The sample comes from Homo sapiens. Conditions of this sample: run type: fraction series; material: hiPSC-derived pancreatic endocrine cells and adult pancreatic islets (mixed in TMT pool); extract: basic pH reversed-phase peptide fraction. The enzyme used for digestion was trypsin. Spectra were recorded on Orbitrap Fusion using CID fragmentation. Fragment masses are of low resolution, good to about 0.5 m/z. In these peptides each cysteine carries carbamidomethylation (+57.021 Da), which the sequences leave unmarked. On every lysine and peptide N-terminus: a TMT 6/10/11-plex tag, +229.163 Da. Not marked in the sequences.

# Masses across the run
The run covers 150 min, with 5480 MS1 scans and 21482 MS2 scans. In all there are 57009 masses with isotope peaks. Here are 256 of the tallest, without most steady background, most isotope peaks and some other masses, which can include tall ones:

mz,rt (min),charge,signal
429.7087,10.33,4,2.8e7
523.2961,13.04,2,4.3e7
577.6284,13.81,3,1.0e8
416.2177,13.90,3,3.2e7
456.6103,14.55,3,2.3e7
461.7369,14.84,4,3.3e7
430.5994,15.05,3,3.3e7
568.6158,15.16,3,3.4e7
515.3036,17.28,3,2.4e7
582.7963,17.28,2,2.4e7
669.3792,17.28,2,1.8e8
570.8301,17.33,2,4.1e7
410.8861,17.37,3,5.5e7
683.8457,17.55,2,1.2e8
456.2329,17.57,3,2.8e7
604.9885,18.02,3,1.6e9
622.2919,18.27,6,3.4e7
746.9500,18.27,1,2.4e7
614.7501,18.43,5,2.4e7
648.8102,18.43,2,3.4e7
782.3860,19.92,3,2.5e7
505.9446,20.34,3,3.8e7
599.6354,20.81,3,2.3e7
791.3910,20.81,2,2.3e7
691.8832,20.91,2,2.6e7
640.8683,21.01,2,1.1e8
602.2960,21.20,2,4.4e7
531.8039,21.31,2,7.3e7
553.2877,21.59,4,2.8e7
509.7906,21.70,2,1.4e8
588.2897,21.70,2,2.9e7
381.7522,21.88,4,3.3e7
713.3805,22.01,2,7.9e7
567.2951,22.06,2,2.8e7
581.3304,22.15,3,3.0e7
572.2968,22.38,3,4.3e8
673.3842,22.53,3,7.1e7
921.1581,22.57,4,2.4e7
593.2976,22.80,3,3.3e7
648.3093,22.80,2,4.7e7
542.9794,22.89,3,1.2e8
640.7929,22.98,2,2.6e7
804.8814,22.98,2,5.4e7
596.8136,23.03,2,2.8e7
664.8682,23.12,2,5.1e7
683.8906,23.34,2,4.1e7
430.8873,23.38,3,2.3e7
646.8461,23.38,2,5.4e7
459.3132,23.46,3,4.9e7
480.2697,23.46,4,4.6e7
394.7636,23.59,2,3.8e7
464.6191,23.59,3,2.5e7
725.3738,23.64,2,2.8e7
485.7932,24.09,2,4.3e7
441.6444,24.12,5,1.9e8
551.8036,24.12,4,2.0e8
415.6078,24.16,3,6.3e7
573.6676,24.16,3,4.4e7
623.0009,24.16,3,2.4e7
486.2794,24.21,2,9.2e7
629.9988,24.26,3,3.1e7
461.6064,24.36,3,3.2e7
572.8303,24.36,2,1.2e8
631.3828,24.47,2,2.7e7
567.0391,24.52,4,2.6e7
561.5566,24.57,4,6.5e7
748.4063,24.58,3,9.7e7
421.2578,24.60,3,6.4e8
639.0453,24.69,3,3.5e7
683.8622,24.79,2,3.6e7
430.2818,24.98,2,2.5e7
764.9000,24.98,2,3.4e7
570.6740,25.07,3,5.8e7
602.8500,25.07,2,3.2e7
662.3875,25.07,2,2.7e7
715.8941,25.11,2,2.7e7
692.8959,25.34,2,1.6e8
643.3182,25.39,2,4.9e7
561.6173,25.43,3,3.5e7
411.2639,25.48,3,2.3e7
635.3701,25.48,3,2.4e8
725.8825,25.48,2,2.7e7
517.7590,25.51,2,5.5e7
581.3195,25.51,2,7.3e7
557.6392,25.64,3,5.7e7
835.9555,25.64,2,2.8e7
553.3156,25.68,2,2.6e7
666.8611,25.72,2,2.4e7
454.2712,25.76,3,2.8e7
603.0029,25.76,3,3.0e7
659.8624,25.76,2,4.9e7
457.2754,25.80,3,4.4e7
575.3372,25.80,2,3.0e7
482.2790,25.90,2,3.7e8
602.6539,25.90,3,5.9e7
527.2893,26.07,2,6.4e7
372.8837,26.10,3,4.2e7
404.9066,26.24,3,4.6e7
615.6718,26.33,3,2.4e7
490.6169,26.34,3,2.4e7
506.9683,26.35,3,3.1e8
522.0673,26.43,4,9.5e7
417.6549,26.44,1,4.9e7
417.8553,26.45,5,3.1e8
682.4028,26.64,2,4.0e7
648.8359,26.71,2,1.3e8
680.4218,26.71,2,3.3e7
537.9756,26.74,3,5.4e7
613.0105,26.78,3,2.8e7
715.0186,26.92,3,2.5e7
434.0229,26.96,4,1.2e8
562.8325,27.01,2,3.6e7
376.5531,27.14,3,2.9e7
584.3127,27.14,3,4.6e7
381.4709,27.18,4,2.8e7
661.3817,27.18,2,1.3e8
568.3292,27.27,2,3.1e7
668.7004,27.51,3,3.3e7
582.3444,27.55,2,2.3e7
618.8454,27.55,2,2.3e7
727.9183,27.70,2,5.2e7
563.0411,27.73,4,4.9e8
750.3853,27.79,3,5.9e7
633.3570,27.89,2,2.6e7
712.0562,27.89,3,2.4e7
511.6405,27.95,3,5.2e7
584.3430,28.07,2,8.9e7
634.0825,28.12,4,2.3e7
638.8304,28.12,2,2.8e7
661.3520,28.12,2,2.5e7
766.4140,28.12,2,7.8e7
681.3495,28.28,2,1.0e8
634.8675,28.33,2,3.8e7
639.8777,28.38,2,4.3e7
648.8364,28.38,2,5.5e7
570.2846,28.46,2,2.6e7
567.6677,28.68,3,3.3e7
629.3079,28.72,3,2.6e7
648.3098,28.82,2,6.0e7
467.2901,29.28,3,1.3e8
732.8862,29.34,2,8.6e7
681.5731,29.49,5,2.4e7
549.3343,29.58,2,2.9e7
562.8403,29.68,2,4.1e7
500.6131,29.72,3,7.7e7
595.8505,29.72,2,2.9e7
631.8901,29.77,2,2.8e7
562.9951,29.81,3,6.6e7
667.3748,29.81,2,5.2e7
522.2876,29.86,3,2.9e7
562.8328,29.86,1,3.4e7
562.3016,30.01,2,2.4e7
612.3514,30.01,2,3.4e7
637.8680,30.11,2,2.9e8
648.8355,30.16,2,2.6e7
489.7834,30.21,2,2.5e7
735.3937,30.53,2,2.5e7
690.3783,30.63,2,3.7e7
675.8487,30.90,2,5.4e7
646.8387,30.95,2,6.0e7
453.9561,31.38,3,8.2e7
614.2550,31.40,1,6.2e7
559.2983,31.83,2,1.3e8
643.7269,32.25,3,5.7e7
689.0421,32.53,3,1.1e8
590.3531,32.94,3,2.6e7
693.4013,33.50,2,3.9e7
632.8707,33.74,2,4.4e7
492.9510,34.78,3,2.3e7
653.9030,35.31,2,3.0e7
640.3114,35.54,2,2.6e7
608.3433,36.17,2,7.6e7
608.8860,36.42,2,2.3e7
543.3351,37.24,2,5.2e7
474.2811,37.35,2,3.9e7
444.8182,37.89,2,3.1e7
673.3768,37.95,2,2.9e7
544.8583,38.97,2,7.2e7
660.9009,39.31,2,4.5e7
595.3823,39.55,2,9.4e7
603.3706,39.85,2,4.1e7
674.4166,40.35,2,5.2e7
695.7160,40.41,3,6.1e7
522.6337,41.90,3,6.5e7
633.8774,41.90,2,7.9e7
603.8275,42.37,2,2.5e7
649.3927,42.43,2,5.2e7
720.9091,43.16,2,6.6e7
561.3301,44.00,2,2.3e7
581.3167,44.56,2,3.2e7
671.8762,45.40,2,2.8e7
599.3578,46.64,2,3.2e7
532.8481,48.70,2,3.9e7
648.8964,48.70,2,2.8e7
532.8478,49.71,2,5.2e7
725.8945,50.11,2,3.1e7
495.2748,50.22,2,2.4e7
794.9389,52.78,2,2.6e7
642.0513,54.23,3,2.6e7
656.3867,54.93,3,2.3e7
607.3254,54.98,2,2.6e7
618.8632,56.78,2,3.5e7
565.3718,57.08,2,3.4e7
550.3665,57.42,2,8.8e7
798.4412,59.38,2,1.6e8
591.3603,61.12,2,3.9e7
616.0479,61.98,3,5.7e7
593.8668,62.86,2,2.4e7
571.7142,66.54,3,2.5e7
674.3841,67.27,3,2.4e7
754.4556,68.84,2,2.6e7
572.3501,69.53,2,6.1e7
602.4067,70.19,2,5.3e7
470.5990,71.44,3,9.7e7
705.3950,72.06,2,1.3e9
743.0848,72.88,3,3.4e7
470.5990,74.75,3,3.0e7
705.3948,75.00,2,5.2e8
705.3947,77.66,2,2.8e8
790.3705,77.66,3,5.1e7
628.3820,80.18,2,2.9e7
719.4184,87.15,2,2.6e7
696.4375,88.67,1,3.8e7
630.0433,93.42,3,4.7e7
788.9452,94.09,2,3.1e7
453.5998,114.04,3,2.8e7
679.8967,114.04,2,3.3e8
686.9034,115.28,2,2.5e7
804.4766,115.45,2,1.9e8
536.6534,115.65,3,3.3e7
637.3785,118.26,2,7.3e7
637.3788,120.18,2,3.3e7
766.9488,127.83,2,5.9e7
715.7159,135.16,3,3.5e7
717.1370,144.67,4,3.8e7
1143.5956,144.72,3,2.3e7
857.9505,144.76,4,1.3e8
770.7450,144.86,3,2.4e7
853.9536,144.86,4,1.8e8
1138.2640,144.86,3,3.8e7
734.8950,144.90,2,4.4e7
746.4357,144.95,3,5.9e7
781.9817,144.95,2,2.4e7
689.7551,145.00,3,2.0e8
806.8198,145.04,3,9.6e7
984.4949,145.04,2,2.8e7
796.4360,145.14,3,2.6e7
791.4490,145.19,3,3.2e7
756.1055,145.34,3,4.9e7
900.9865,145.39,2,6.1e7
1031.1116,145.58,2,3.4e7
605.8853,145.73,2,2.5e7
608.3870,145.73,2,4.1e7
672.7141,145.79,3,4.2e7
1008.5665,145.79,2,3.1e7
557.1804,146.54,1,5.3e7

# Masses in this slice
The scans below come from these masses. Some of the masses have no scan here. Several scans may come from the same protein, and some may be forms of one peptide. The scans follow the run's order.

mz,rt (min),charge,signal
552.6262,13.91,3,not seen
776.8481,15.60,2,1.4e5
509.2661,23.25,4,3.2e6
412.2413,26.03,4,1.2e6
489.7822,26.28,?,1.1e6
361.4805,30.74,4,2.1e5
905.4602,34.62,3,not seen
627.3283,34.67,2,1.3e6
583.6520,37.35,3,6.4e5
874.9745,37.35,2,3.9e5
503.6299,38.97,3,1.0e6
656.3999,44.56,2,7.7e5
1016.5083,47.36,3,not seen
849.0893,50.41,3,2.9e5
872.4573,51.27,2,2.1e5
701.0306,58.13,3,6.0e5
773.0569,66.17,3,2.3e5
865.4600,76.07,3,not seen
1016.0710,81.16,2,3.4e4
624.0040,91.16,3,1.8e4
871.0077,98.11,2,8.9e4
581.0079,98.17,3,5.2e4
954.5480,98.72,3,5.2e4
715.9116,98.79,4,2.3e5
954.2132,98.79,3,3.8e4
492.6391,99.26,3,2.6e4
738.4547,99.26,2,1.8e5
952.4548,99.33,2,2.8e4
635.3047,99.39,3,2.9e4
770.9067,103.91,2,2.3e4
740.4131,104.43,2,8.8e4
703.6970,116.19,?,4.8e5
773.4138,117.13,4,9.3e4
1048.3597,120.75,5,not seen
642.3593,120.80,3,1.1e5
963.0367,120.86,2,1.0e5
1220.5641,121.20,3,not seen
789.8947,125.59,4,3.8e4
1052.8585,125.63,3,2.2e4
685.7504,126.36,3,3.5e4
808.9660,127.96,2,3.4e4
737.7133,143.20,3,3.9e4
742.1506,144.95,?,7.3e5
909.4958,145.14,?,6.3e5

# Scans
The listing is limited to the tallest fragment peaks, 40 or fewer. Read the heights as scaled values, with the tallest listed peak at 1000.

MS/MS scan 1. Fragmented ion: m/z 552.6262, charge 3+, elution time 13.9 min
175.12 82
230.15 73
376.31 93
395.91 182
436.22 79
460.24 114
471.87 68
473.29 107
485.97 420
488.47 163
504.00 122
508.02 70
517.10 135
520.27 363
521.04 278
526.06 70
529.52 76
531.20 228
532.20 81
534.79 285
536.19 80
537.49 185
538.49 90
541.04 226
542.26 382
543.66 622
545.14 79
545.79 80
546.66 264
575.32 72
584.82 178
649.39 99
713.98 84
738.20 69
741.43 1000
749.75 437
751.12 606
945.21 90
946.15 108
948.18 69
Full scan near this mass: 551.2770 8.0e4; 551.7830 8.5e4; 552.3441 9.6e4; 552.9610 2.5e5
Ranking:
1) EESYSPSKDR [high, 98%]
From: Remodeling and spacing factor 1 (RSF1, Q96T23)
Peak identities: y1+ = 175.12 | a2+ or y6++ = 460.24 | b2+ = 488.47 | precursor-H2O+++ = 546.66 | b3+ = 575.32 | y8++ = 584.82 | y9++ = 649.39 | b4+ = 738.20 | b9++ = 741.43

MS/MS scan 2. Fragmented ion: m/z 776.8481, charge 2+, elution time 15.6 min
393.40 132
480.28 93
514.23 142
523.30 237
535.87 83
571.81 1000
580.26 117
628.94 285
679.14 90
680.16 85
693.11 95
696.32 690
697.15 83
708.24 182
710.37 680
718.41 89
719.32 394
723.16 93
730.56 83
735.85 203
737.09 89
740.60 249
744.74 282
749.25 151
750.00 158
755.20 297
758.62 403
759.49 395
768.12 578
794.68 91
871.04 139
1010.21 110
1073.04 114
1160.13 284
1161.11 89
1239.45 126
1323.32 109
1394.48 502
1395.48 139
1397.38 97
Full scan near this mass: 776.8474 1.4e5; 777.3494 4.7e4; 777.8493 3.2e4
Ranking:
1) YSGGNYRDNYD [high, 99%]
From: RNA-binding protein 3 (RBM3, P98179)
Peak identities: y7++ or b2+ = 480.28 | b7++ = 514.23 | b8++ or y10-H2O++ = 571.81 | b5+ = 708.24 | b10++ = 710.37 | b6+ = 871.04 | b7-NH3+ = 1010.21 | y9+ = 1073.04 | y10+ = 1160.13 | y10+ isotope = 1161.11

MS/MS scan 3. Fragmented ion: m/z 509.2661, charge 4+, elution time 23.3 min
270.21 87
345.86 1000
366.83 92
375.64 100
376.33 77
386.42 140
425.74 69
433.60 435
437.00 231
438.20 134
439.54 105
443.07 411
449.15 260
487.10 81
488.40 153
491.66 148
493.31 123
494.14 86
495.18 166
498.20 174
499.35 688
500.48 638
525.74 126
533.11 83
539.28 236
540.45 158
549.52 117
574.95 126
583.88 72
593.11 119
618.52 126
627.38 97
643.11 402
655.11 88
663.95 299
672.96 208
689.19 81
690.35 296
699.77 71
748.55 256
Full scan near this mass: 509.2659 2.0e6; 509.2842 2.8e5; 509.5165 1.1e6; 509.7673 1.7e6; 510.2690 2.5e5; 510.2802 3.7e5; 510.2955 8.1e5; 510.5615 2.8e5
Ranking:
1) AHTPNPLHSCPCGK [high, 99%]
From: Zinc finger protein 574 (ZNF574, Q6ZN55)
Peak identities: b3++ = 270.21 | y4++ = 345.86 | b5++ = 375.64 | y1+ = 376.33 | y5++ = 425.74 | y11+++ = 499.35 | b3+ = 539.28 | b8++ = 549.52 | b9-H2O++ = 583.88 | y9++ = 643.11 | b10-H2O++ = 663.95 | b10++ = 672.96 | y4+ = 690.35 | y10++ = 699.77 | y11++ = 748.55

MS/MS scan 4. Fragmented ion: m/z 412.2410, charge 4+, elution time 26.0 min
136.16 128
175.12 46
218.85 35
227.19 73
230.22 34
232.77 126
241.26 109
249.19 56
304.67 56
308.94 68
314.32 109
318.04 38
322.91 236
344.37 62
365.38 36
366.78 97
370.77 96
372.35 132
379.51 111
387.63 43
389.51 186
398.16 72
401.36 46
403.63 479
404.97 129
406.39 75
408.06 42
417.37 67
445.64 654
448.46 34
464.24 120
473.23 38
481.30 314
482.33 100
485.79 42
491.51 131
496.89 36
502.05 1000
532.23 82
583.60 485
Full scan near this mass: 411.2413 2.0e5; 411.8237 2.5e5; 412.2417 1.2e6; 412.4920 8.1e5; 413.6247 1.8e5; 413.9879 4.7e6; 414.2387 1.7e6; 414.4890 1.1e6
Ranking:
1) NHYLKDIER [high, 99%]
From: Long-chain-fatty-acid--CoA ligase 4 (ACSL4, O60488)
Peak identities: immonium Y = 136.16 | y1+ = 175.12 | b2++ = 241.26 | b3++ = 322.91 | b1+ = 344.37 | b5+++ = 372.35 | b4++ = 379.51 | y7+++ = 389.51 | y3+ = 417.37 | y5++ = 445.64 | b2-NH3+ = 464.24 | b2+ = 481.30 | b2+ isotope = 482.33 | b8+++ = 491.51 | y6++ = 502.05 | y4+ = 532.23 | y7++ = 583.60

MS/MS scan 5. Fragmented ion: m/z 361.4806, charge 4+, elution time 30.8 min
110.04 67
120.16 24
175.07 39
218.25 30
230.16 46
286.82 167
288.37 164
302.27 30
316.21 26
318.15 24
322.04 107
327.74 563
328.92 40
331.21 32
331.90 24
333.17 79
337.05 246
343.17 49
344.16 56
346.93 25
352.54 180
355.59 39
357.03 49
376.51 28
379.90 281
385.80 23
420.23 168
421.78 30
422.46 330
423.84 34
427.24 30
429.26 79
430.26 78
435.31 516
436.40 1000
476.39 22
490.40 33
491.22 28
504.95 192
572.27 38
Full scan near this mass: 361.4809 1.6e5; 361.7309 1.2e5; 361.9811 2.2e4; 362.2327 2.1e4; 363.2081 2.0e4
Ranking:
1) KGNLHFIR [high, 99%]
From: Pantothenate kinase 1 (PANK1, Q8TE04) (or a close relative)
Peak identities: immonium H = 110.04 | immonium F = 120.16 | y1+ = 175.07 | y4++ = 286.82 | y2+ = 288.37 | b5+++ = 337.05 | y5++ = 343.17 | b3++ = 379.90 | y7-NH3++ or y7-H2O++ = 420.23 | y3+ = 435.31 | b4++ = 436.40 | b5++ = 504.95 | y4+ = 572.27

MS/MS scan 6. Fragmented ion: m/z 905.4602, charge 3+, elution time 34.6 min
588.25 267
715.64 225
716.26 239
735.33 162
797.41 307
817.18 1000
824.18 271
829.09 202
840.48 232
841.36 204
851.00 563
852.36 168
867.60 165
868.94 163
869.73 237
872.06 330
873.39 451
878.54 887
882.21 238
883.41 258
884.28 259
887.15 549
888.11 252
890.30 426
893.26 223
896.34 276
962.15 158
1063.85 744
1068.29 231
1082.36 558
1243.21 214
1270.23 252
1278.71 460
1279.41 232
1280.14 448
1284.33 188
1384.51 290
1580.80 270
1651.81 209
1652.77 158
Ranking:
1) TGTVPGSEKDSDSMETEEK [medium, 65%]
From: 26S proteasome non-ATPase regulatory subunit 1 (PSMD1, Q99460), if the peptide is right
Peak identities: b4+ = 588.25 | b10++ = 716.26 | y4+ = 735.33 | b12++ = 817.18 | y15++ = 1063.85 | y7+ = 1082.36

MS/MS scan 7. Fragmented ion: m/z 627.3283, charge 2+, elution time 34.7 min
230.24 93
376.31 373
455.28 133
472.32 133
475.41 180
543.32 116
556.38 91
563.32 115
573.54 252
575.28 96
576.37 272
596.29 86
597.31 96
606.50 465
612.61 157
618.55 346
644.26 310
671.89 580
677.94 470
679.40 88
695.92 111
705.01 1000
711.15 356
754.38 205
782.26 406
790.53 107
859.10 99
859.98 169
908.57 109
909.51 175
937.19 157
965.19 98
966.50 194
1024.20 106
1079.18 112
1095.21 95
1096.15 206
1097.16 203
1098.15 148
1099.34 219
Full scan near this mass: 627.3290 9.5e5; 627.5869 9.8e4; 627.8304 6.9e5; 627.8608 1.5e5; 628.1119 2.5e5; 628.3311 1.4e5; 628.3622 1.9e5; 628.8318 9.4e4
Ranking:
1) SFCSAPSLR [high, 99%]
From: Zinc finger protein 687 (ZNF687, Q8N1G0)
Peak identities: y4-NH3+ = 455.28 | y4+ = 472.32 | y5+ = 543.32 | a3+ = 596.29 | precursor-H2O++ = 618.55 | b4+ = 711.15 | a5+ = 754.38 | b5+ = 782.26 | y7+ = 790.53 | y8+ = 937.19 | b7+ = 966.50

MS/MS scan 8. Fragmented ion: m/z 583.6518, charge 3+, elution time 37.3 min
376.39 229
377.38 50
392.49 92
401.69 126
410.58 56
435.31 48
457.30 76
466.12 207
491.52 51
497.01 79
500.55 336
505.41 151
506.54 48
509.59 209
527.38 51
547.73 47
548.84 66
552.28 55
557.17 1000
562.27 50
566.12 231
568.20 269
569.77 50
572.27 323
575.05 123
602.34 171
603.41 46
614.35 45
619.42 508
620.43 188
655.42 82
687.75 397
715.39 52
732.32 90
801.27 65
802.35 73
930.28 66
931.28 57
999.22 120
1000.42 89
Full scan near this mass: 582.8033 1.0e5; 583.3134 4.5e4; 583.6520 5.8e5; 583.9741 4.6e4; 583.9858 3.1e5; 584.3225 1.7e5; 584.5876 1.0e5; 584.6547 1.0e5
Ranking:
1) GNEGTLESINEK [high, 99%]
From: DNA/RNA-binding protein KIN17 (KIN, O60870)
Peak identities: y1+ = 376.39 | y1+ isotope = 377.38 | b6-H2O++ = 392.49 | b7++ or y6-H2O++ = 466.12 | b8-H2O++ = 500.55 | y2+ = 505.41 | y2+ isotope = 506.54 | b8++ = 509.59 | b9-H2O++ = 557.17 | b9++ = 566.12 | y3+ = 619.42 | y3+ isotope = 620.43 | b11++ = 687.75 | y4-NH3+ = 715.39 | y4+ or y11++ = 732.32

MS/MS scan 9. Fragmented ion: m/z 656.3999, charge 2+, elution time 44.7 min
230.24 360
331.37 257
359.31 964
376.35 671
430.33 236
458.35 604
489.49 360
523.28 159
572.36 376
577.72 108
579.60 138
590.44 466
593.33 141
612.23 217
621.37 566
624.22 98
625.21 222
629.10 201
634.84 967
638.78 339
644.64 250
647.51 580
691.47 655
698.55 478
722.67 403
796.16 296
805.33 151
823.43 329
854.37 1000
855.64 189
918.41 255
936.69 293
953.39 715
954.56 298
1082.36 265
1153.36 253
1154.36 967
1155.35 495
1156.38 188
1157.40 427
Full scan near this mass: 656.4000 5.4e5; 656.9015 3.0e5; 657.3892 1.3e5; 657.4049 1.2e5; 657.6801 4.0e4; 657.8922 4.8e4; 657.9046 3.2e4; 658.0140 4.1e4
Ranking:
1) EVYTTLK [high, 99%]
From: Tyrosine 3-monooxygenase (TH, P07101)
Peak identities: a1+ = 331.37 | b1+ = 359.31 | y1+ = 376.35 | a2+ = 430.33 | b2+ = 458.35 | y2+ = 489.49 | y3+ = 590.44 | a3+ = 593.33 | b3+ = 621.37 | precursor-H2O++ = 647.51 | y4+ = 691.47 | b5+ = 823.43 | y5+ = 854.37 | b6+ or y6-NH3+ = 936.69

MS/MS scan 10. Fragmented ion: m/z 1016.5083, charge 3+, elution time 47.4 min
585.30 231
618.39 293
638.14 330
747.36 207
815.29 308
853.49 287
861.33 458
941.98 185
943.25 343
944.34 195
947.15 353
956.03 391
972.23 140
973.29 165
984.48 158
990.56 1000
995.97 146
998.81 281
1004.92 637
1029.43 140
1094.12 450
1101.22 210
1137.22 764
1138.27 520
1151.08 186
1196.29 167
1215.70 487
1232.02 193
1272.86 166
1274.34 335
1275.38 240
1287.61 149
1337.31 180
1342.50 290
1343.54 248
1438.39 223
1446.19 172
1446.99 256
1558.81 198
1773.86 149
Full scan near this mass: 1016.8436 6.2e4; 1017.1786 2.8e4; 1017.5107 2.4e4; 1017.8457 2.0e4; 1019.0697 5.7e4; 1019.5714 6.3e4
Ranking:
1) NLQTEQASLQSENTHFENENQK [high, 99%]
From: Melanoma inhibitory activity protein 2 (MIA2, Q96PC5)
Peak identities: b3+ = 585.30 | y3+ = 618.39 | y8++ = 638.14 | y4+ = 747.36 | b5+ = 815.29 | y12++ = 853.49 | y5+ = 861.33 | b6+ = 943.25 | b6+ isotope = 944.34 | b15++ = 956.03 | y6-H2O+ = 972.23 | y6-NH3+ = 973.29 | y6+ = 990.56 | b16++ = 1029.43 | b17++ = 1094.12 | b8+ = 1101.22 | y7+ = 1137.22 | y7+ isotope = 1138.27 | b18++ = 1151.08 | b19++ = 1215.70 | y19++ = 1232.02 | b20++ = 1272.86 | y8+ = 1274.34 | y8+ isotope = 1275.38 | b10+ = 1342.50 | b10+ isotope = 1343.54 | b12+ = 1558.81 | b14+ = 1773.86

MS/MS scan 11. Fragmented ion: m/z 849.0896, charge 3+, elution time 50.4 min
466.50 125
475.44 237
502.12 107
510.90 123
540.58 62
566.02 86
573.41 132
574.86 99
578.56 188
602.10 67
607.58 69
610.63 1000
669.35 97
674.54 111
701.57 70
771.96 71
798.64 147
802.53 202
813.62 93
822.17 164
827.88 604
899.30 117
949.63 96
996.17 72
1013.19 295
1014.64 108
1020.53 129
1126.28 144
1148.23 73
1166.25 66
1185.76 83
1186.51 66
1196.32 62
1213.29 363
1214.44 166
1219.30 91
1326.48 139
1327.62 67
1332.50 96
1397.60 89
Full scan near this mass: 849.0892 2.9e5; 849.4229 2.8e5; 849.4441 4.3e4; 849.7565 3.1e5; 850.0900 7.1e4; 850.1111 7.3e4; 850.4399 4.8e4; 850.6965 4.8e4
Ranking:
1) GNTATQM(+15.99)AQALSLNTEEDIHR [high, 99%]
From: Serpin B9 (SERPINB9, P50453)
Peak identities: b7++ = 475.44 | b3+ = 502.12 | b8++ = 510.90 | b4+ = 573.41 | b9++ = 574.86 | y10++ = 607.58 | b10++ = 610.63 | y5+ = 669.35 | b5+ = 674.54 | b12-H2O++ = 701.57 | b6+ = 802.53 | y7+ = 899.30 | b7+ = 949.63 | b8+ = 1020.53 | y9+ = 1126.28 | b20++ = 1186.51 | y10+ = 1213.29 | y10+ isotope = 1214.44 | y11+ = 1326.48 | y11+ isotope = 1327.62 | b11+ = 1332.50 | y12+ = 1397.60

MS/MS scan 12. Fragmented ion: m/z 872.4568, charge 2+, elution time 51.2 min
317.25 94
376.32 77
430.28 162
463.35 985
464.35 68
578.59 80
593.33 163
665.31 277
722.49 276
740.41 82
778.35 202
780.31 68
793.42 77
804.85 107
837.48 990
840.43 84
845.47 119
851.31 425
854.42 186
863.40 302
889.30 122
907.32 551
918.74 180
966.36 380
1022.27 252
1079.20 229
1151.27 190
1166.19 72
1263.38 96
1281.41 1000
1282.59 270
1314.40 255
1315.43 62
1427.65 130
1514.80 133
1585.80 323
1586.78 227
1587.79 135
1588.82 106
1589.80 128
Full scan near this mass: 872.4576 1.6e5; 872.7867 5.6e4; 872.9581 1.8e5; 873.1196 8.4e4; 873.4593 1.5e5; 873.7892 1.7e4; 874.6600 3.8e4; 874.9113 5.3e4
Ranking:
1) FSPDQENHPSK [low, 60%]
From: E3 ubiquitin-protein ligase pellino homolog 1 (PELI1, Q96FA3), if the peptide is right
Peak identities: y1+ = 376.32 | y2+ = 463.35 | y5-H2O+ = 793.42 | precursor-H2O++ = 863.40 | b9+ = 1281.41 | b9+ isotope = 1282.59

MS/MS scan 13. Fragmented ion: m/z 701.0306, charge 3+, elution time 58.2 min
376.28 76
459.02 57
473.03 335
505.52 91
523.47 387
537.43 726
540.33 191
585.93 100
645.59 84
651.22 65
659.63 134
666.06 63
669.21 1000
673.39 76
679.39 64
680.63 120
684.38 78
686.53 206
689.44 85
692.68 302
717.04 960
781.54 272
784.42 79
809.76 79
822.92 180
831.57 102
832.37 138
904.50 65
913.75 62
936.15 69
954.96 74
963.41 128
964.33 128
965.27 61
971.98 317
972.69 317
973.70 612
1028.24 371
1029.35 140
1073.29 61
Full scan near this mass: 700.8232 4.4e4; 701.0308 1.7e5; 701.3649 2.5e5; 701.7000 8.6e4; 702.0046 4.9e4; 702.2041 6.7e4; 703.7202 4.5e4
Ranking:
1) GKWNEPFDETYTR [high, 99%]
From: Serpin B9 (SERPINB9, P50453)
Peak identities: b4++ = 473.03 | b5++ = 537.43 | y4+ = 540.33 | b6++ = 585.93 | y5-H2O+ = 651.22 | b7++ = 659.63 | y5+ = 669.21 | b8++ = 717.04 | b9++ = 781.54 | y6+ = 784.42 | b10-H2O++ = 822.92 | b10++ = 832.37 | b11-H2O++ = 904.50 | b11++ = 913.75 | b12-H2O++ = 954.96 | b12++ = 964.33 | y8+ = 1028.24 | y8+ isotope = 1029.35

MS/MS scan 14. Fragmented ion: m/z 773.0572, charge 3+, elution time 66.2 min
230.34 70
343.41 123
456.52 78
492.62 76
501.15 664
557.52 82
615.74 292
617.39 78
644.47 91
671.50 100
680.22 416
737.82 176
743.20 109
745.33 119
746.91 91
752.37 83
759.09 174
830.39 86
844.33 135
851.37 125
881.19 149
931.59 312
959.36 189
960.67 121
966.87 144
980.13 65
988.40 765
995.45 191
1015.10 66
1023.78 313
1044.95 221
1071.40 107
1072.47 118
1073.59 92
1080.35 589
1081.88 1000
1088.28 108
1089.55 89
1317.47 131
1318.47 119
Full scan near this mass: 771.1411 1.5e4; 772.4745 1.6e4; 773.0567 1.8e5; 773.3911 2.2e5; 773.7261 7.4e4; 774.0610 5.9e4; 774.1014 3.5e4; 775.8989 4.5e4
Ranking:
1) ILTSWEENDRVQCAGGPR [high, 99%]
From: Serine/threonine-protein phosphatase 6 regulatory subunit 1 (PPP6R1, Q9UPN7)
Peak identities: b2+ = 456.52 | y9-NH3++ = 492.62 | y9++ = 501.15 | y11++ or y16-NH3+++ = 615.74 | y6+ = 617.39 | b4+ = 644.47 | y12++ = 680.22 | b10++ = 737.82 | y7+ = 745.33 | b5+ = 830.39 | y8+ = 844.33 | b12++ = 851.37 | y15++ = 881.19 | y16++ = 931.59 | b6+ = 959.36 | b14++ = 966.87 | y17++ = 988.40 | b15++ = 995.45 | b16++ = 1023.78 | b17++ = 1072.47 | b7+ = 1088.28 | b9+ = 1317.47 | b9+ isotope = 1318.47

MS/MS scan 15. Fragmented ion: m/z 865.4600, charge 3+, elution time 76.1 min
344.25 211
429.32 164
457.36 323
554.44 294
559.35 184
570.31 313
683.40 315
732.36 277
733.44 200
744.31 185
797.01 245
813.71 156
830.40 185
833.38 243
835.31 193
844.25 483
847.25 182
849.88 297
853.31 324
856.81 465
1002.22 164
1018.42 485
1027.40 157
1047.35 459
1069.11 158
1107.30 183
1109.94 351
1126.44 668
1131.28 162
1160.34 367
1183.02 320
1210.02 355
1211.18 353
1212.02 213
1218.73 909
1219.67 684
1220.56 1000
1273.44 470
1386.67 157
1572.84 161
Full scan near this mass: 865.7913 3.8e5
Ranking:
1) LSEGQEEENLENEMKK [high, 99%]
From: Rab GTPase-binding effector protein 1 (RABEP1, Q15276)
Peak identities: y5++ = 554.44 | b3+ = 559.35 | y8++ = 732.36 | b5+ or b11++ = 744.31 | y9++ = 797.01 | b13-H2O++ = 856.81 | y13++ = 1018.42 | b15++ = 1109.94 | y15++ = 1126.44

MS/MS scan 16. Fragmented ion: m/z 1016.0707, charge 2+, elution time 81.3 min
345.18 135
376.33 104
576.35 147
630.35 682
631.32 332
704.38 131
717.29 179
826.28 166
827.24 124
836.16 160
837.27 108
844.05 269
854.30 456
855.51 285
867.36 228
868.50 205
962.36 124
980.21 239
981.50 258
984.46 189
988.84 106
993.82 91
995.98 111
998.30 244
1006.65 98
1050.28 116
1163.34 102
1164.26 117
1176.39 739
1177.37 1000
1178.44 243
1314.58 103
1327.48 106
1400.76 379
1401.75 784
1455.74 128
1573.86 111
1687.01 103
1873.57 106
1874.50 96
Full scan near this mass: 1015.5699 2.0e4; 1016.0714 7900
Ranking:
1) DLGDSHPVLYQ(+0.98)SLK [medium, 65%]
2) DLGDSHPVLYQSLK isolated at M+1 [very low, 25%]
From: Ubiquitin-protein ligase E3A (UBE3A, Q05086)
Peak identities, assuming the first: b1+ = 345.18 | y1+ = 376.33 | y3+ = 576.35 | b4+ = 630.35 | b4+ isotope = 631.32 | b5+ = 717.29 | y13++ = 844.05 | b6+ = 854.30 | y5+ = 868.50 | y6+ = 981.50 | y9+ = 1314.58 | y10+ = 1401.75 | b11+ = 1455.74 | y12+ = 1573.86 | y13+ = 1687.01

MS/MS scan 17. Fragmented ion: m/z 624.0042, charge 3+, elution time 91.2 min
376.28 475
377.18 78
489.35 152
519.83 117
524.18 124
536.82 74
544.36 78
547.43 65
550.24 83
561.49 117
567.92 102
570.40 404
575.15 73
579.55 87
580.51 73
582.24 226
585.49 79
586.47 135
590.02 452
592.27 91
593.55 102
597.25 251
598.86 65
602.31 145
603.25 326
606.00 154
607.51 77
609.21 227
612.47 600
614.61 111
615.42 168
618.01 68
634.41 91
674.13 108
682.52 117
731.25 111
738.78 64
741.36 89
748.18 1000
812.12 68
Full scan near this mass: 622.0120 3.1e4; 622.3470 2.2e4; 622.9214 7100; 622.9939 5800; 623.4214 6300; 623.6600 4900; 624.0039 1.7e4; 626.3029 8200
Ranking:
1) FM(+15.99)PCSGLTGANIK [low, 50%]
2) FM(+15.99)PCSGLTGANLK [low, 50%]
From: Eukaryotic peptide chain release factor GTP-binding subunit ERF3B (GSPT2, Q8IYD1) (or a close relative)
Peak identities, assuming the first: y1+ = 376.28 | y2+ = 489.35 | b7++ = 519.83 | b2+ = 524.18 | b8++ = 570.40 | b9-H2O++ = 590.02 | b9++ = 598.86 | y3+ = 603.25 | precursor-H2O+++ = 618.01 | b10++ = 634.41 | y11++ or y4+ = 674.13 | y5+ = 731.25 | b12++ = 748.18

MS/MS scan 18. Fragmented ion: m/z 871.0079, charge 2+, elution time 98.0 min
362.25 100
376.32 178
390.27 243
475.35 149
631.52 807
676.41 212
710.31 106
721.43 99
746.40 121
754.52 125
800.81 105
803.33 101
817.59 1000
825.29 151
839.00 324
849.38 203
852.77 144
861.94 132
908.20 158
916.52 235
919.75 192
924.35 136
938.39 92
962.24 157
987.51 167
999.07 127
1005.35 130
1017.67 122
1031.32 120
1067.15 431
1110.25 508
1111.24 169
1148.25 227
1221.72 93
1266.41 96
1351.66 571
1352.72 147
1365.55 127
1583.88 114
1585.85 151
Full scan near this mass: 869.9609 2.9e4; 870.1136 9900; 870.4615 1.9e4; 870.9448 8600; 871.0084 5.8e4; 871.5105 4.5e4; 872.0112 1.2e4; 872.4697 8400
Ranking:
1) CPGPLAVAN(+0.98)GVVK [high, 99%]
From: SEC23-interacting protein (SEC23IP, Q9Y6Y8)
Peak identities: a1+ = 362.25 | y1+ = 376.32 | b1+ = 390.27 | y2+ = 475.35 | y4+ = 631.52 | y12++ = 676.41 | y5+ = 746.40 | b5+ = 754.52 | y6+ = 817.59 | b6+ = 825.29 | precursor-H2O++ = 861.94 | y7+ = 916.52 | b7+ = 924.35 | y8+ = 987.51 | b9+ = 1110.25 | b9+ isotope = 1111.24 | b11+ = 1266.41 | y12+ = 1351.66 | y12+ isotope = 1352.72 | b12+ = 1365.55

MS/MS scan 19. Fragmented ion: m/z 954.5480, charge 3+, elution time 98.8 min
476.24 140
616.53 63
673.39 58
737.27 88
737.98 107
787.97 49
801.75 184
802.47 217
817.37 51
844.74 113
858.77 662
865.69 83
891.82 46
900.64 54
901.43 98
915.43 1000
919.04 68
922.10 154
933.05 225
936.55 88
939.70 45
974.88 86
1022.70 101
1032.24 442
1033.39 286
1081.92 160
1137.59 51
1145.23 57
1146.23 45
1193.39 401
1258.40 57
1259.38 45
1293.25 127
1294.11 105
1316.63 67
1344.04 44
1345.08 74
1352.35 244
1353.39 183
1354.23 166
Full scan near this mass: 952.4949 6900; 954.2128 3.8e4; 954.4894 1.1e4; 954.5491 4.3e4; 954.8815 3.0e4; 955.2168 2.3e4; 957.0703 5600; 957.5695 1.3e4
Ranking:
1) KTEGKIEELLPGSSIDAETR isolated at M+1 [high, 99%]
From: Serpin B9 (SERPINB9, P50453)
Peak identities: y4+ = 476.24 | b5++ = 616.53 | b8++ = 802.47 | b3+ = 817.37 | b9++ = 858.77 | b10++ = 915.43 | y17++ = 1022.70 | y10+ = 1032.24 | y10+ isotope = 1033.39 | y19++ = 1137.59 | b16++ = 1193.39 | b18++ = 1293.25 | b19++ = 1344.04 | b6+ = 1345.08

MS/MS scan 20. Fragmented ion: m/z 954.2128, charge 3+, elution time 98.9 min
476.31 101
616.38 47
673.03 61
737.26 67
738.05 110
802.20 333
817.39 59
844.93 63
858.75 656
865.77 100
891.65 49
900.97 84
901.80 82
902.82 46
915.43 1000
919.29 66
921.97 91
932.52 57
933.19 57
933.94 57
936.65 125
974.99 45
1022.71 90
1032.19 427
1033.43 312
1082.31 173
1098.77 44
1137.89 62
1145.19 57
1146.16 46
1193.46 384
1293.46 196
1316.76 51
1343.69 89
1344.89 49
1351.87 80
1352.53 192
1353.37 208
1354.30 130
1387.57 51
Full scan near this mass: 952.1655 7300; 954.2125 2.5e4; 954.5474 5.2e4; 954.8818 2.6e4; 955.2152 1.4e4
Ranking:
1) KTEGKIEELLPGSSIDAETR [high, 99%]
From: Serpin B9 (SERPINB9, P50453)
Peak identities: y4+ = 476.31 | b5++ = 616.38 | b6++ = 673.03 | b8++ = 802.20 | b3+ = 817.39 | b9++ = 858.75 | b10++ = 915.43 | y17++ = 1022.71 | y19++ = 1137.89 | b16++ = 1193.46 | b18++ = 1293.46 | b19++ = 1343.69 | y13+ = 1387.57

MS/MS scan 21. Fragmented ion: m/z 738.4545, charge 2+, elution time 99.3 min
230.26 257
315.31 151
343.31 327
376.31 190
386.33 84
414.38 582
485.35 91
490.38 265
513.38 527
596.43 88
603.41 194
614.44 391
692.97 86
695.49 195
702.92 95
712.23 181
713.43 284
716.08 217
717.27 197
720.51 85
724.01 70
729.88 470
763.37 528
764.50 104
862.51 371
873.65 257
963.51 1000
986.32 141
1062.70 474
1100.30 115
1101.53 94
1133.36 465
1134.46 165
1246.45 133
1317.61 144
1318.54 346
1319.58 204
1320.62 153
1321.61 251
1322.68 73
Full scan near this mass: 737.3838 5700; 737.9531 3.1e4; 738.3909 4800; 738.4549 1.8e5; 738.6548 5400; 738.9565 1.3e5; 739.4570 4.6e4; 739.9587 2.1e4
Ranking:
1) LAVTVCINK [high, 99%]
From: 116 kDa U5 small nuclear ribonucleoprotein component (EFTUD2, Q15029)
Peak identities: a1+ = 315.31 | b1+ = 343.31 | y1+ = 376.31 | a2+ = 386.33 | b2+ = 414.38 | a3+ = 485.35 | y2+ = 490.38 | b3+ = 513.38 | b4-H2O+ = 596.43 | y3+ = 603.41 | b4+ = 614.44 | b5-H2O+ = 695.49 | b5+ = 713.43 | precursor-H2O++ = 729.88 | y4+ = 763.37 | y4+ isotope = 764.50 | y5+ = 862.51 | b6+ = 873.65 | y6+ = 963.51 | y7+ = 1062.70

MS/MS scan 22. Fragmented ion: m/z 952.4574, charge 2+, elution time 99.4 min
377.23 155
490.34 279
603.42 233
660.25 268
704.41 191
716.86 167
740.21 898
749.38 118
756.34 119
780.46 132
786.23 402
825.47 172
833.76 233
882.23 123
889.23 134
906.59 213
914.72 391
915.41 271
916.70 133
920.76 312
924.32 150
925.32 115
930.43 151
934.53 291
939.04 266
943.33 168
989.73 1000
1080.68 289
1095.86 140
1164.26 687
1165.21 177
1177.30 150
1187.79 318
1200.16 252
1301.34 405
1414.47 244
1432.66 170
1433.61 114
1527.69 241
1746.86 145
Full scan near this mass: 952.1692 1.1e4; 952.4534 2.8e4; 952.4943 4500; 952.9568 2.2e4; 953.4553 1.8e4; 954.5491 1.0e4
Ranking:
1) FLLTGQCDFGSNCR [fairly high, 90%]
From: Zinc finger matrin-type protein 5 (ZMAT5, Q9UDW3)
Peak identities: b1+ = 377.23 | b2+ = 490.34 | b3+ = 603.42 | b4+ = 704.41 | y6+ = 740.21 | b6+ = 889.23 | precursor-H2O++ = 943.33 | b8+ = 1164.26 | b8+ isotope = 1165.21 | y10+ = 1200.16 | y11+ = 1301.34 | y12+ = 1414.47 | y13+ = 1527.69

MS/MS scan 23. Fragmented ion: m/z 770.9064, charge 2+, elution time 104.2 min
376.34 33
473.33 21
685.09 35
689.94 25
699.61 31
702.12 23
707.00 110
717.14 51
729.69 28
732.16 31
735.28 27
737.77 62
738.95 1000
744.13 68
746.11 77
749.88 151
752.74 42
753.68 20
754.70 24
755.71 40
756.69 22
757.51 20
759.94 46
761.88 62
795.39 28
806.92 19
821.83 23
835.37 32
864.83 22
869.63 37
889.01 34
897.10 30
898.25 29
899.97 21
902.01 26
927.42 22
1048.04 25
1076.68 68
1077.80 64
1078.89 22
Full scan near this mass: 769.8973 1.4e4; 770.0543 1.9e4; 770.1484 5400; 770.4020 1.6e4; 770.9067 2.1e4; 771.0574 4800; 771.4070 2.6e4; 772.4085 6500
Ranking:
1) ALTYMM(+15.99)EALPR [low, 40%]
2) ALTYM(+15.99)MEALPR [very low, 20%]
3) M(+15.99)SGREETEK [very low, 15%]
From: E3 ubiquitin-protein ligase TRIP12 (TRIP12, Q14669), if the peptide is right
Peak identities, assuming the first: no ion series assigned

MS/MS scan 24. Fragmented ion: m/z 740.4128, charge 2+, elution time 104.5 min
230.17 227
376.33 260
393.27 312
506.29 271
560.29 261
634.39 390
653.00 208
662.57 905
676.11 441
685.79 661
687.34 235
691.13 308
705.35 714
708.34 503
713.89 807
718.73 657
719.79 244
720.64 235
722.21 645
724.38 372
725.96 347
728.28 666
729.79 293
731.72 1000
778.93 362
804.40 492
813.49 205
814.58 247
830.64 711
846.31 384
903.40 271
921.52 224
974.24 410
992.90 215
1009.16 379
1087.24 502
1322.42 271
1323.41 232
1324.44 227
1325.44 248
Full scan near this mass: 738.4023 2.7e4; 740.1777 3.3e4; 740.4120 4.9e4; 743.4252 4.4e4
Ranking:
1) YLQAVVSSMPR [high, 99%]
From: Myotubularin-related protein 5 (SBF1, O95248)
Peak identities: b1+ = 393.27 | b2+ = 506.29 | y5-NH3+ = 560.29 | b3+ = 634.39 | y6+ = 676.11 | b4-H2O+ = 687.34 | b4+ = 705.35 | precursor-H2O++ = 731.72 | b5+ = 804.40 | y8+ = 846.31 | b6+ = 903.40 | y9+ = 974.24 | y10+ = 1087.24

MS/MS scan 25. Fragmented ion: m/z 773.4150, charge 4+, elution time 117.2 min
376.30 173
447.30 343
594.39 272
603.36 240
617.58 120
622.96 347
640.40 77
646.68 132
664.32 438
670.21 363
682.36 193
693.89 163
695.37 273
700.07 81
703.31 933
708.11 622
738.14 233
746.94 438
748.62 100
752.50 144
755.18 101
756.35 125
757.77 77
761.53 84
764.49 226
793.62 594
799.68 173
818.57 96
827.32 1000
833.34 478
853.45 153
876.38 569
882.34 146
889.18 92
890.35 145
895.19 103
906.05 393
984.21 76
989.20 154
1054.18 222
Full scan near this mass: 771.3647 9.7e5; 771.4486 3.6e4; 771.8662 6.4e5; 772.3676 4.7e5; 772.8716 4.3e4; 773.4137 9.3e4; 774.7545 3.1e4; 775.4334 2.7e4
Ranking:
1) KTTPEYVFHCQSAVMSATFAK [fairly high, 90%]
From: Cytoplasmic dynein 1 intermediate chain 2 (DYNC1I2, Q13409)
Peak identities: y1+ = 376.30 | y2+ = 447.30 | y3+ = 594.39 | b11+++ = 617.58 | b13+++ = 670.21 | y4+ = 695.37 | b14+++ = 703.31 | b15+++ = 746.94 | y12-H2O++ = 756.35 | a3+ = 761.53 | b17+++ = 799.68 | b18+++ = 833.34 | y6+ = 853.45 | b19+++ = 882.34 | b20+++ = 906.05 | b14++ = 1054.18

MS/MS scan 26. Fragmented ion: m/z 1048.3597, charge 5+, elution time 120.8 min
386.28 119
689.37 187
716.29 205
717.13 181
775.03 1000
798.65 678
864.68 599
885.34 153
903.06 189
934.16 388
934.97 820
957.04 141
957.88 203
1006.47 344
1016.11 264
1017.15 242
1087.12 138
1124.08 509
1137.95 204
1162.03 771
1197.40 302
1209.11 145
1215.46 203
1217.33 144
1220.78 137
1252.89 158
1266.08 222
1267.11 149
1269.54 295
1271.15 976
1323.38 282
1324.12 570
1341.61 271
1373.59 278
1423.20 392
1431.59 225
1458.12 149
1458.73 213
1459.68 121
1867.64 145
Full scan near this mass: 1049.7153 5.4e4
Ranking:
1) ETQTPVMAQ(+0.98)PKEDEEEDDDVVAPKPPIEPEEEKTLK [low, 55%]
2) ETQTPVMAQPKEDEEEDDDVVAPKPPIEPEEEKTLK isolated at M+1 [very low, 30%]
From: Cytoplasmic dynein 1 intermediate chain 2 (DYNC1I2, Q13409)
Peak identities, assuming the first: b4+ = 689.37 | y8++ = 716.29 | b6+ = 885.34 | y18+++ = 903.06 | y12++ = 934.97 | b13++ = 957.88 | b15++ = 1087.12 | y14++ = 1162.03 | y15++ = 1197.40 | b17++ = 1209.11 | b19++ = 1324.12 | y27+++ = 1341.61 | b20++ = 1373.59 | b21++ = 1423.20 | b22++ = 1458.73

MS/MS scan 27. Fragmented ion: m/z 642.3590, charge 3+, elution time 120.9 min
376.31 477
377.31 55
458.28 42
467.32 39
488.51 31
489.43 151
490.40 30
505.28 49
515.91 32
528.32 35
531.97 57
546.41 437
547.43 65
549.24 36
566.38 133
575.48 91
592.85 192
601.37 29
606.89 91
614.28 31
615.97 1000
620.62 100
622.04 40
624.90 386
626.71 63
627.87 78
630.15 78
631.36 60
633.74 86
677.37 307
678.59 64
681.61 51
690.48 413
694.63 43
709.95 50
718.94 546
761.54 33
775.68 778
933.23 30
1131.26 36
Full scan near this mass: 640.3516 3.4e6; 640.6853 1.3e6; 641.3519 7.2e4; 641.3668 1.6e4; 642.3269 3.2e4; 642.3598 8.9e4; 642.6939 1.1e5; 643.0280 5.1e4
Ranking:
1) ISETSSVESVMGIK [fairly high, 90%]
From: Homeobox protein TGIF1 (TGIF1, Q15583)
Peak identities: y1+ = 376.31 | y1+ isotope = 377.31 | b7-H2O++ = 458.28 | b7++ = 467.32 | y2+ = 489.43 | y2+ isotope = 490.40 | y3-H2O+ = 528.32 | b8++ = 531.97 | y3+ = 546.41 | y3+ isotope = 547.43 | b9-H2O++ = 566.38 | b9++ = 575.48 | b10-H2O++ = 615.97 | b10++ = 624.90 | y10++ = 633.74 | y4+ = 677.37 | b11++ = 690.48 | b12-H2O++ = 709.95 | b12++ = 718.94 | b13++ = 775.68

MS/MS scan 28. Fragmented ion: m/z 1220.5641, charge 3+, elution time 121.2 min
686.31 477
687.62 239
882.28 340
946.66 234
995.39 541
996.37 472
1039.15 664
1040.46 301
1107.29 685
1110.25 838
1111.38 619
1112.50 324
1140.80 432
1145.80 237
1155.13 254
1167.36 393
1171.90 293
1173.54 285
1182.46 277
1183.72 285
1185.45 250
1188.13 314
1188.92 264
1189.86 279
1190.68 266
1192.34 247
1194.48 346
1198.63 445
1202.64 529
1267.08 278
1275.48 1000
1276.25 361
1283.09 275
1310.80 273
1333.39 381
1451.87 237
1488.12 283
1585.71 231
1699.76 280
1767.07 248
Ranking:
1) ITQNPVIN(+0.98)GNVALSDGHNTAEEDMEDDTSWR isolated at M+1 [low, 60%]
2) ITQNPVINGN(+0.98)VALSDGHNTAEEDMEDDTSWR isolated at M+1 [very low, 10%]
From: Ubiquitin carboxyl-terminal hydrolase 7 (USP7, Q93009), if the peptide is right
Peak identities, assuming the first: b4+ = 686.31 | b6+ = 882.28 | y16++ = 946.66 | b7+ = 995.39 | y8+ = 1039.15 | b8+ = 1110.25 | b8+ isotope = 1111.38 | b9+ = 1167.36 | b21++ = 1188.13 | y21++ = 1189.86 | y23++ = 1275.48 | y10+ = 1283.09 | b23++ = 1310.80

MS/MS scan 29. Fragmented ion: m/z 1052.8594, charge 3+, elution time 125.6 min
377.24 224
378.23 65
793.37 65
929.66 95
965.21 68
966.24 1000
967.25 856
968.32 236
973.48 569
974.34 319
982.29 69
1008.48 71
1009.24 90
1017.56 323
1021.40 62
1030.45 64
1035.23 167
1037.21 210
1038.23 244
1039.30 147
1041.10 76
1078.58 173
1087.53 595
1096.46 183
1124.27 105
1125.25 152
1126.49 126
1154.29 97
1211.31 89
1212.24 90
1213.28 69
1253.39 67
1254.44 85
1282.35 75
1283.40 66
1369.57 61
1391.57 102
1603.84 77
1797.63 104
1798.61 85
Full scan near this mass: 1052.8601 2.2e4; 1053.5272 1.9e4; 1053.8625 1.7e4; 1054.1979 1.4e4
Ranking:
1) FPPPQELSQDSFGSQASSAPSMTSSK [fairly high, 90%]
From: AT-rich interactive domain-containing protein 1A (ARID1A, O14497)
Peak identities: y7+ = 966.24 | b16++ = 973.48 | b7-NH3+ = 1021.40 | y8+ = 1037.21 | b7+ = 1038.23 | b7+ isotope = 1039.30 | b19++ = 1096.46 | y9+ = 1124.27 | b8+ = 1125.25 | y10+ = 1211.31 | y11+ = 1282.35 | y11+ isotope = 1283.40 | b25++ = 1391.57

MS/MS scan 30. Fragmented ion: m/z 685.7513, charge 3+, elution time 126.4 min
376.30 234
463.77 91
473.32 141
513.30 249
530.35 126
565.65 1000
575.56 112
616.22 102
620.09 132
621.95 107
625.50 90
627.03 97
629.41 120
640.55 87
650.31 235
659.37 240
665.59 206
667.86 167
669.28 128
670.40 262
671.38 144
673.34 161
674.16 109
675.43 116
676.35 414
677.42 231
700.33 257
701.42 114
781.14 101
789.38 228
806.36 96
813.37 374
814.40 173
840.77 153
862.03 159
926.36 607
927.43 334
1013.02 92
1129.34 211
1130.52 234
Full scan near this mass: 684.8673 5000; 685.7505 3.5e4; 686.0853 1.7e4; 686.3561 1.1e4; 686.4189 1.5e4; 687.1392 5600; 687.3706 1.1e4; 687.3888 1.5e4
Ranking:
1) LTGQALIPGSVIYHK [high, 99%]
From: Methionyl-tRNA formyltransferase, mitochondrial (MTFMT, Q96DP5)
Peak identities: y1+ = 376.30 | b7++ = 463.77 | a3+ = 473.32 | y2+ = 513.30 | y8++ = 565.65 | y9++ = 621.95 | b4+ = 629.41 | y3+ = 676.35 | y3+ isotope = 677.42 | b5+ = 700.33 | b5+ isotope = 701.42 | y4+ = 789.38 | y13++ = 806.36 | b6+ = 813.37 | b6+ isotope = 814.40 | b7+ = 926.36 | b7+ isotope = 927.43

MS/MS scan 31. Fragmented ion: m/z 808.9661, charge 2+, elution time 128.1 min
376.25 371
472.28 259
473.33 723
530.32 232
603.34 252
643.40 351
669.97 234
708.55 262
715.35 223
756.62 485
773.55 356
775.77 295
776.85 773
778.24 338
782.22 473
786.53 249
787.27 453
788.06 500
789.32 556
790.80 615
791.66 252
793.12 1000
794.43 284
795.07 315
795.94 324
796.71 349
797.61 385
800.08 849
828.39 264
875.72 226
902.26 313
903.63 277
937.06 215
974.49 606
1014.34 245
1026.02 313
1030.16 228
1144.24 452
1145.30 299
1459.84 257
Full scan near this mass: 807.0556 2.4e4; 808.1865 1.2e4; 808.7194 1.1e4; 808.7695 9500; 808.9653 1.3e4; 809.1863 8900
Ranking:
1) LEMWLQNPK [high, 99%]
From: Integrator complex subunit 1 (INTS1, Q8N201)
Peak identities: y1+ = 376.25 | b2+ = 472.28 | y2+ = 473.33 | b3+ = 603.34 | y4+ = 715.35 | b4+ = 789.32 | precursor-H2O++ = 800.08 | y5+ = 828.39 | b5+ = 902.26 | y6+ = 1014.34 | b7+ = 1144.24

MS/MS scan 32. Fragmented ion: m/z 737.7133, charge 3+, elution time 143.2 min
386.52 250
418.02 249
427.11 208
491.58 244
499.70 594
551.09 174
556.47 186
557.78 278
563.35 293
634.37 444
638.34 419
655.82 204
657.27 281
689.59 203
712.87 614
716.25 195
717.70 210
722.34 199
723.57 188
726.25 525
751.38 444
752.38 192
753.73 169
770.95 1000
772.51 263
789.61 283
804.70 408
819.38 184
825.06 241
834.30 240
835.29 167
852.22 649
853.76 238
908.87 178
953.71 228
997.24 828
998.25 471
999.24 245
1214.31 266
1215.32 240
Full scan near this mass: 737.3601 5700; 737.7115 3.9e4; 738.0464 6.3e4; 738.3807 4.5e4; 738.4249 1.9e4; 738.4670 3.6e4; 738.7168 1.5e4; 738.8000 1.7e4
Ranking:
1) GFGFITFTNPEHASVAMR [high, 99%]
From: RNA-binding protein 3 (RBM3, P98179)
Peak identities: y9++ = 499.70 | y10++ = 556.47 | y5+ = 563.35 | y6+ = 634.37 | b4+ = 638.34 | b5+ = 751.38 | b5+ isotope = 752.38 | y7+ = 770.95 | b12++ = 789.61 | b13++ = 825.06 | b6-H2O+ = 834.30 | b6+ = 852.22 | b15-H2O++ = 908.87 | b16++ or y17-H2O++ = 953.71 | y9+ = 997.24 | y9+ isotope = 998.25 | b9+ = 1214.31 | b9+ isotope = 1215.32

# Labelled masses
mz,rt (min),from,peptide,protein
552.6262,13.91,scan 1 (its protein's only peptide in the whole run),EESYSPSKDR,RSF1 (rests on one peptide)
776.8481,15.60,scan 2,YSGGNYRDNYD,RBM3
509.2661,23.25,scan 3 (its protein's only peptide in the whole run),AHTPNPLHSCPCGK,ZNF574 (rests on one peptide)
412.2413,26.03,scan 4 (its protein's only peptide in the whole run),NHYLKDIER,ACSL4 (rests on one peptide)
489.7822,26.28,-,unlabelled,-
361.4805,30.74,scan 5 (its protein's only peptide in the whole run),KGNLHFIR,PANK1 (or a close relative) (rests on one peptide)
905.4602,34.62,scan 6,TGTVPGSEKDSDSMETEEK (uncertain),"PSMD1, if the peptide is right"
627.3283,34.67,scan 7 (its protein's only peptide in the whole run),SFCSAPSLR,ZNF687 (rests on one peptide)
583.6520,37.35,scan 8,GNEGTLESINEK,KIN
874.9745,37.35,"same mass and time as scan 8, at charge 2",GNEGTLESINEK,KIN
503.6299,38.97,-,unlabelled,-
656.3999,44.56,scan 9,EVYTTLK,TH
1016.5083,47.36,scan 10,NLQTEQASLQSENTHFENENQK,MIA2
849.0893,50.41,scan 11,GNTATQM(+15.99)AQALSLNTEEDIHR,SERPINB9
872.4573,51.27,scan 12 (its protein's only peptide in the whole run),FSPDQENHPSK (uncertain),"PELI1, if the peptide is right (rests on one peptide)"
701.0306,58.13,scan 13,GKWNEPFDETYTR,SERPINB9
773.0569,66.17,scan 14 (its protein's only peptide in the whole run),ILTSWEENDRVQCAGGPR,PPP6R1 (rests on one peptide)
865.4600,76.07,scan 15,LSEGQEEENLENEMKK,RABEP1
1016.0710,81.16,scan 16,DLGDSHPVLYQ(+0.98)SLK (uncertain),UBE3A
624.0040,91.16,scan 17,FM(+15.99)PCSGLTGANIK (I or L uncertain),GSPT2 (or a close relative)
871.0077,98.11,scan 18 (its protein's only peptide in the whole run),CPGPLAVAN(+0.98)GVVK,SEC23IP (rests on one peptide)
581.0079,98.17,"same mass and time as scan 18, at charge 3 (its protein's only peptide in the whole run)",CPGPLAVAN(+0.98)GVVK,SEC23IP (rests on one peptide)
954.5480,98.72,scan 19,KTEGKIEELLPGSSIDAETR isolated at M+1,SERPINB9
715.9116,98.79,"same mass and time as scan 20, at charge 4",KTEGKIEELLPGSSIDAETR,SERPINB9
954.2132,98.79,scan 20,KTEGKIEELLPGSSIDAETR,SERPINB9
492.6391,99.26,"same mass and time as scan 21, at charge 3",LAVTVCINK,EFTUD2
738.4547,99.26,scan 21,LAVTVCINK,EFTUD2
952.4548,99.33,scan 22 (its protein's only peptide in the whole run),FLLTGQCDFGSNCR,ZMAT5 (rests on one peptide)
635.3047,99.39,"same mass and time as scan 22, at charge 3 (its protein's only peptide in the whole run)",FLLTGQCDFGSNCR,ZMAT5 (rests on one peptide)
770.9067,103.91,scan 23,ALTYMM(+15.99)EALPR (only a guess),"TRIP12, if the peptide is right"
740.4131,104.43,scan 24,YLQAVVSSMPR,SBF1
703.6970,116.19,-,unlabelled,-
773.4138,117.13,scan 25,KTTPEYVFHCQSAVMSATFAK,DYNC1I2
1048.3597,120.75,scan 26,ETQTPVMAQ(+0.98)PKEDEEEDDDVVAPKPPIEPEEEKTLK (uncertain),DYNC1I2
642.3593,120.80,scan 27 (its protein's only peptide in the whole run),ISETSSVESVMGIK,TGIF1 (rests on one peptide)
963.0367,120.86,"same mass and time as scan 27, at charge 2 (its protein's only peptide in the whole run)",ISETSSVESVMGIK,TGIF1 (rests on one peptide)
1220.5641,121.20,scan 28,ITQNPVIN(+0.98)GNVALSDGHNTAEEDMEDDTSWR isolated at M+1 (uncertain),"USP7, if the peptide is right"
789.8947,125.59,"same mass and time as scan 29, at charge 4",FPPPQELSQDSFGSQASSAPSMTSSK,ARID1A
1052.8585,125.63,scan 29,FPPPQELSQDSFGSQASSAPSMTSSK,ARID1A
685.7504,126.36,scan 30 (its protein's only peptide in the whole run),LTGQALIPGSVIYHK,MTFMT (rests on one peptide)
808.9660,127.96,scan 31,LEMWLQNPK,INTS1
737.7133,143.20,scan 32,GFGFITFTNPEHASVAMR,RBM3
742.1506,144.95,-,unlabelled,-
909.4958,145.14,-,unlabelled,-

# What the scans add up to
- Scans 2 and 32: 2 peptides of RNA-binding protein 3 (RBM3, P98179). These scans cover residues 48-65 and 146-156 of its 157 residues.
- Scans 11, 13, 19 and 20: 3 peptides of Serpin B9 (SERPINB9, P50453). These scans cover residues 48-68, 139-158 and 169-181 of its 376 residues.
- Scans 25 and 26: 2 peptides of Cytoplasmic dynein 1 intermediate chain 2 (DYNC1I2, Q13409). These scans cover residues 159-194 and 322-342 of its 638 residues.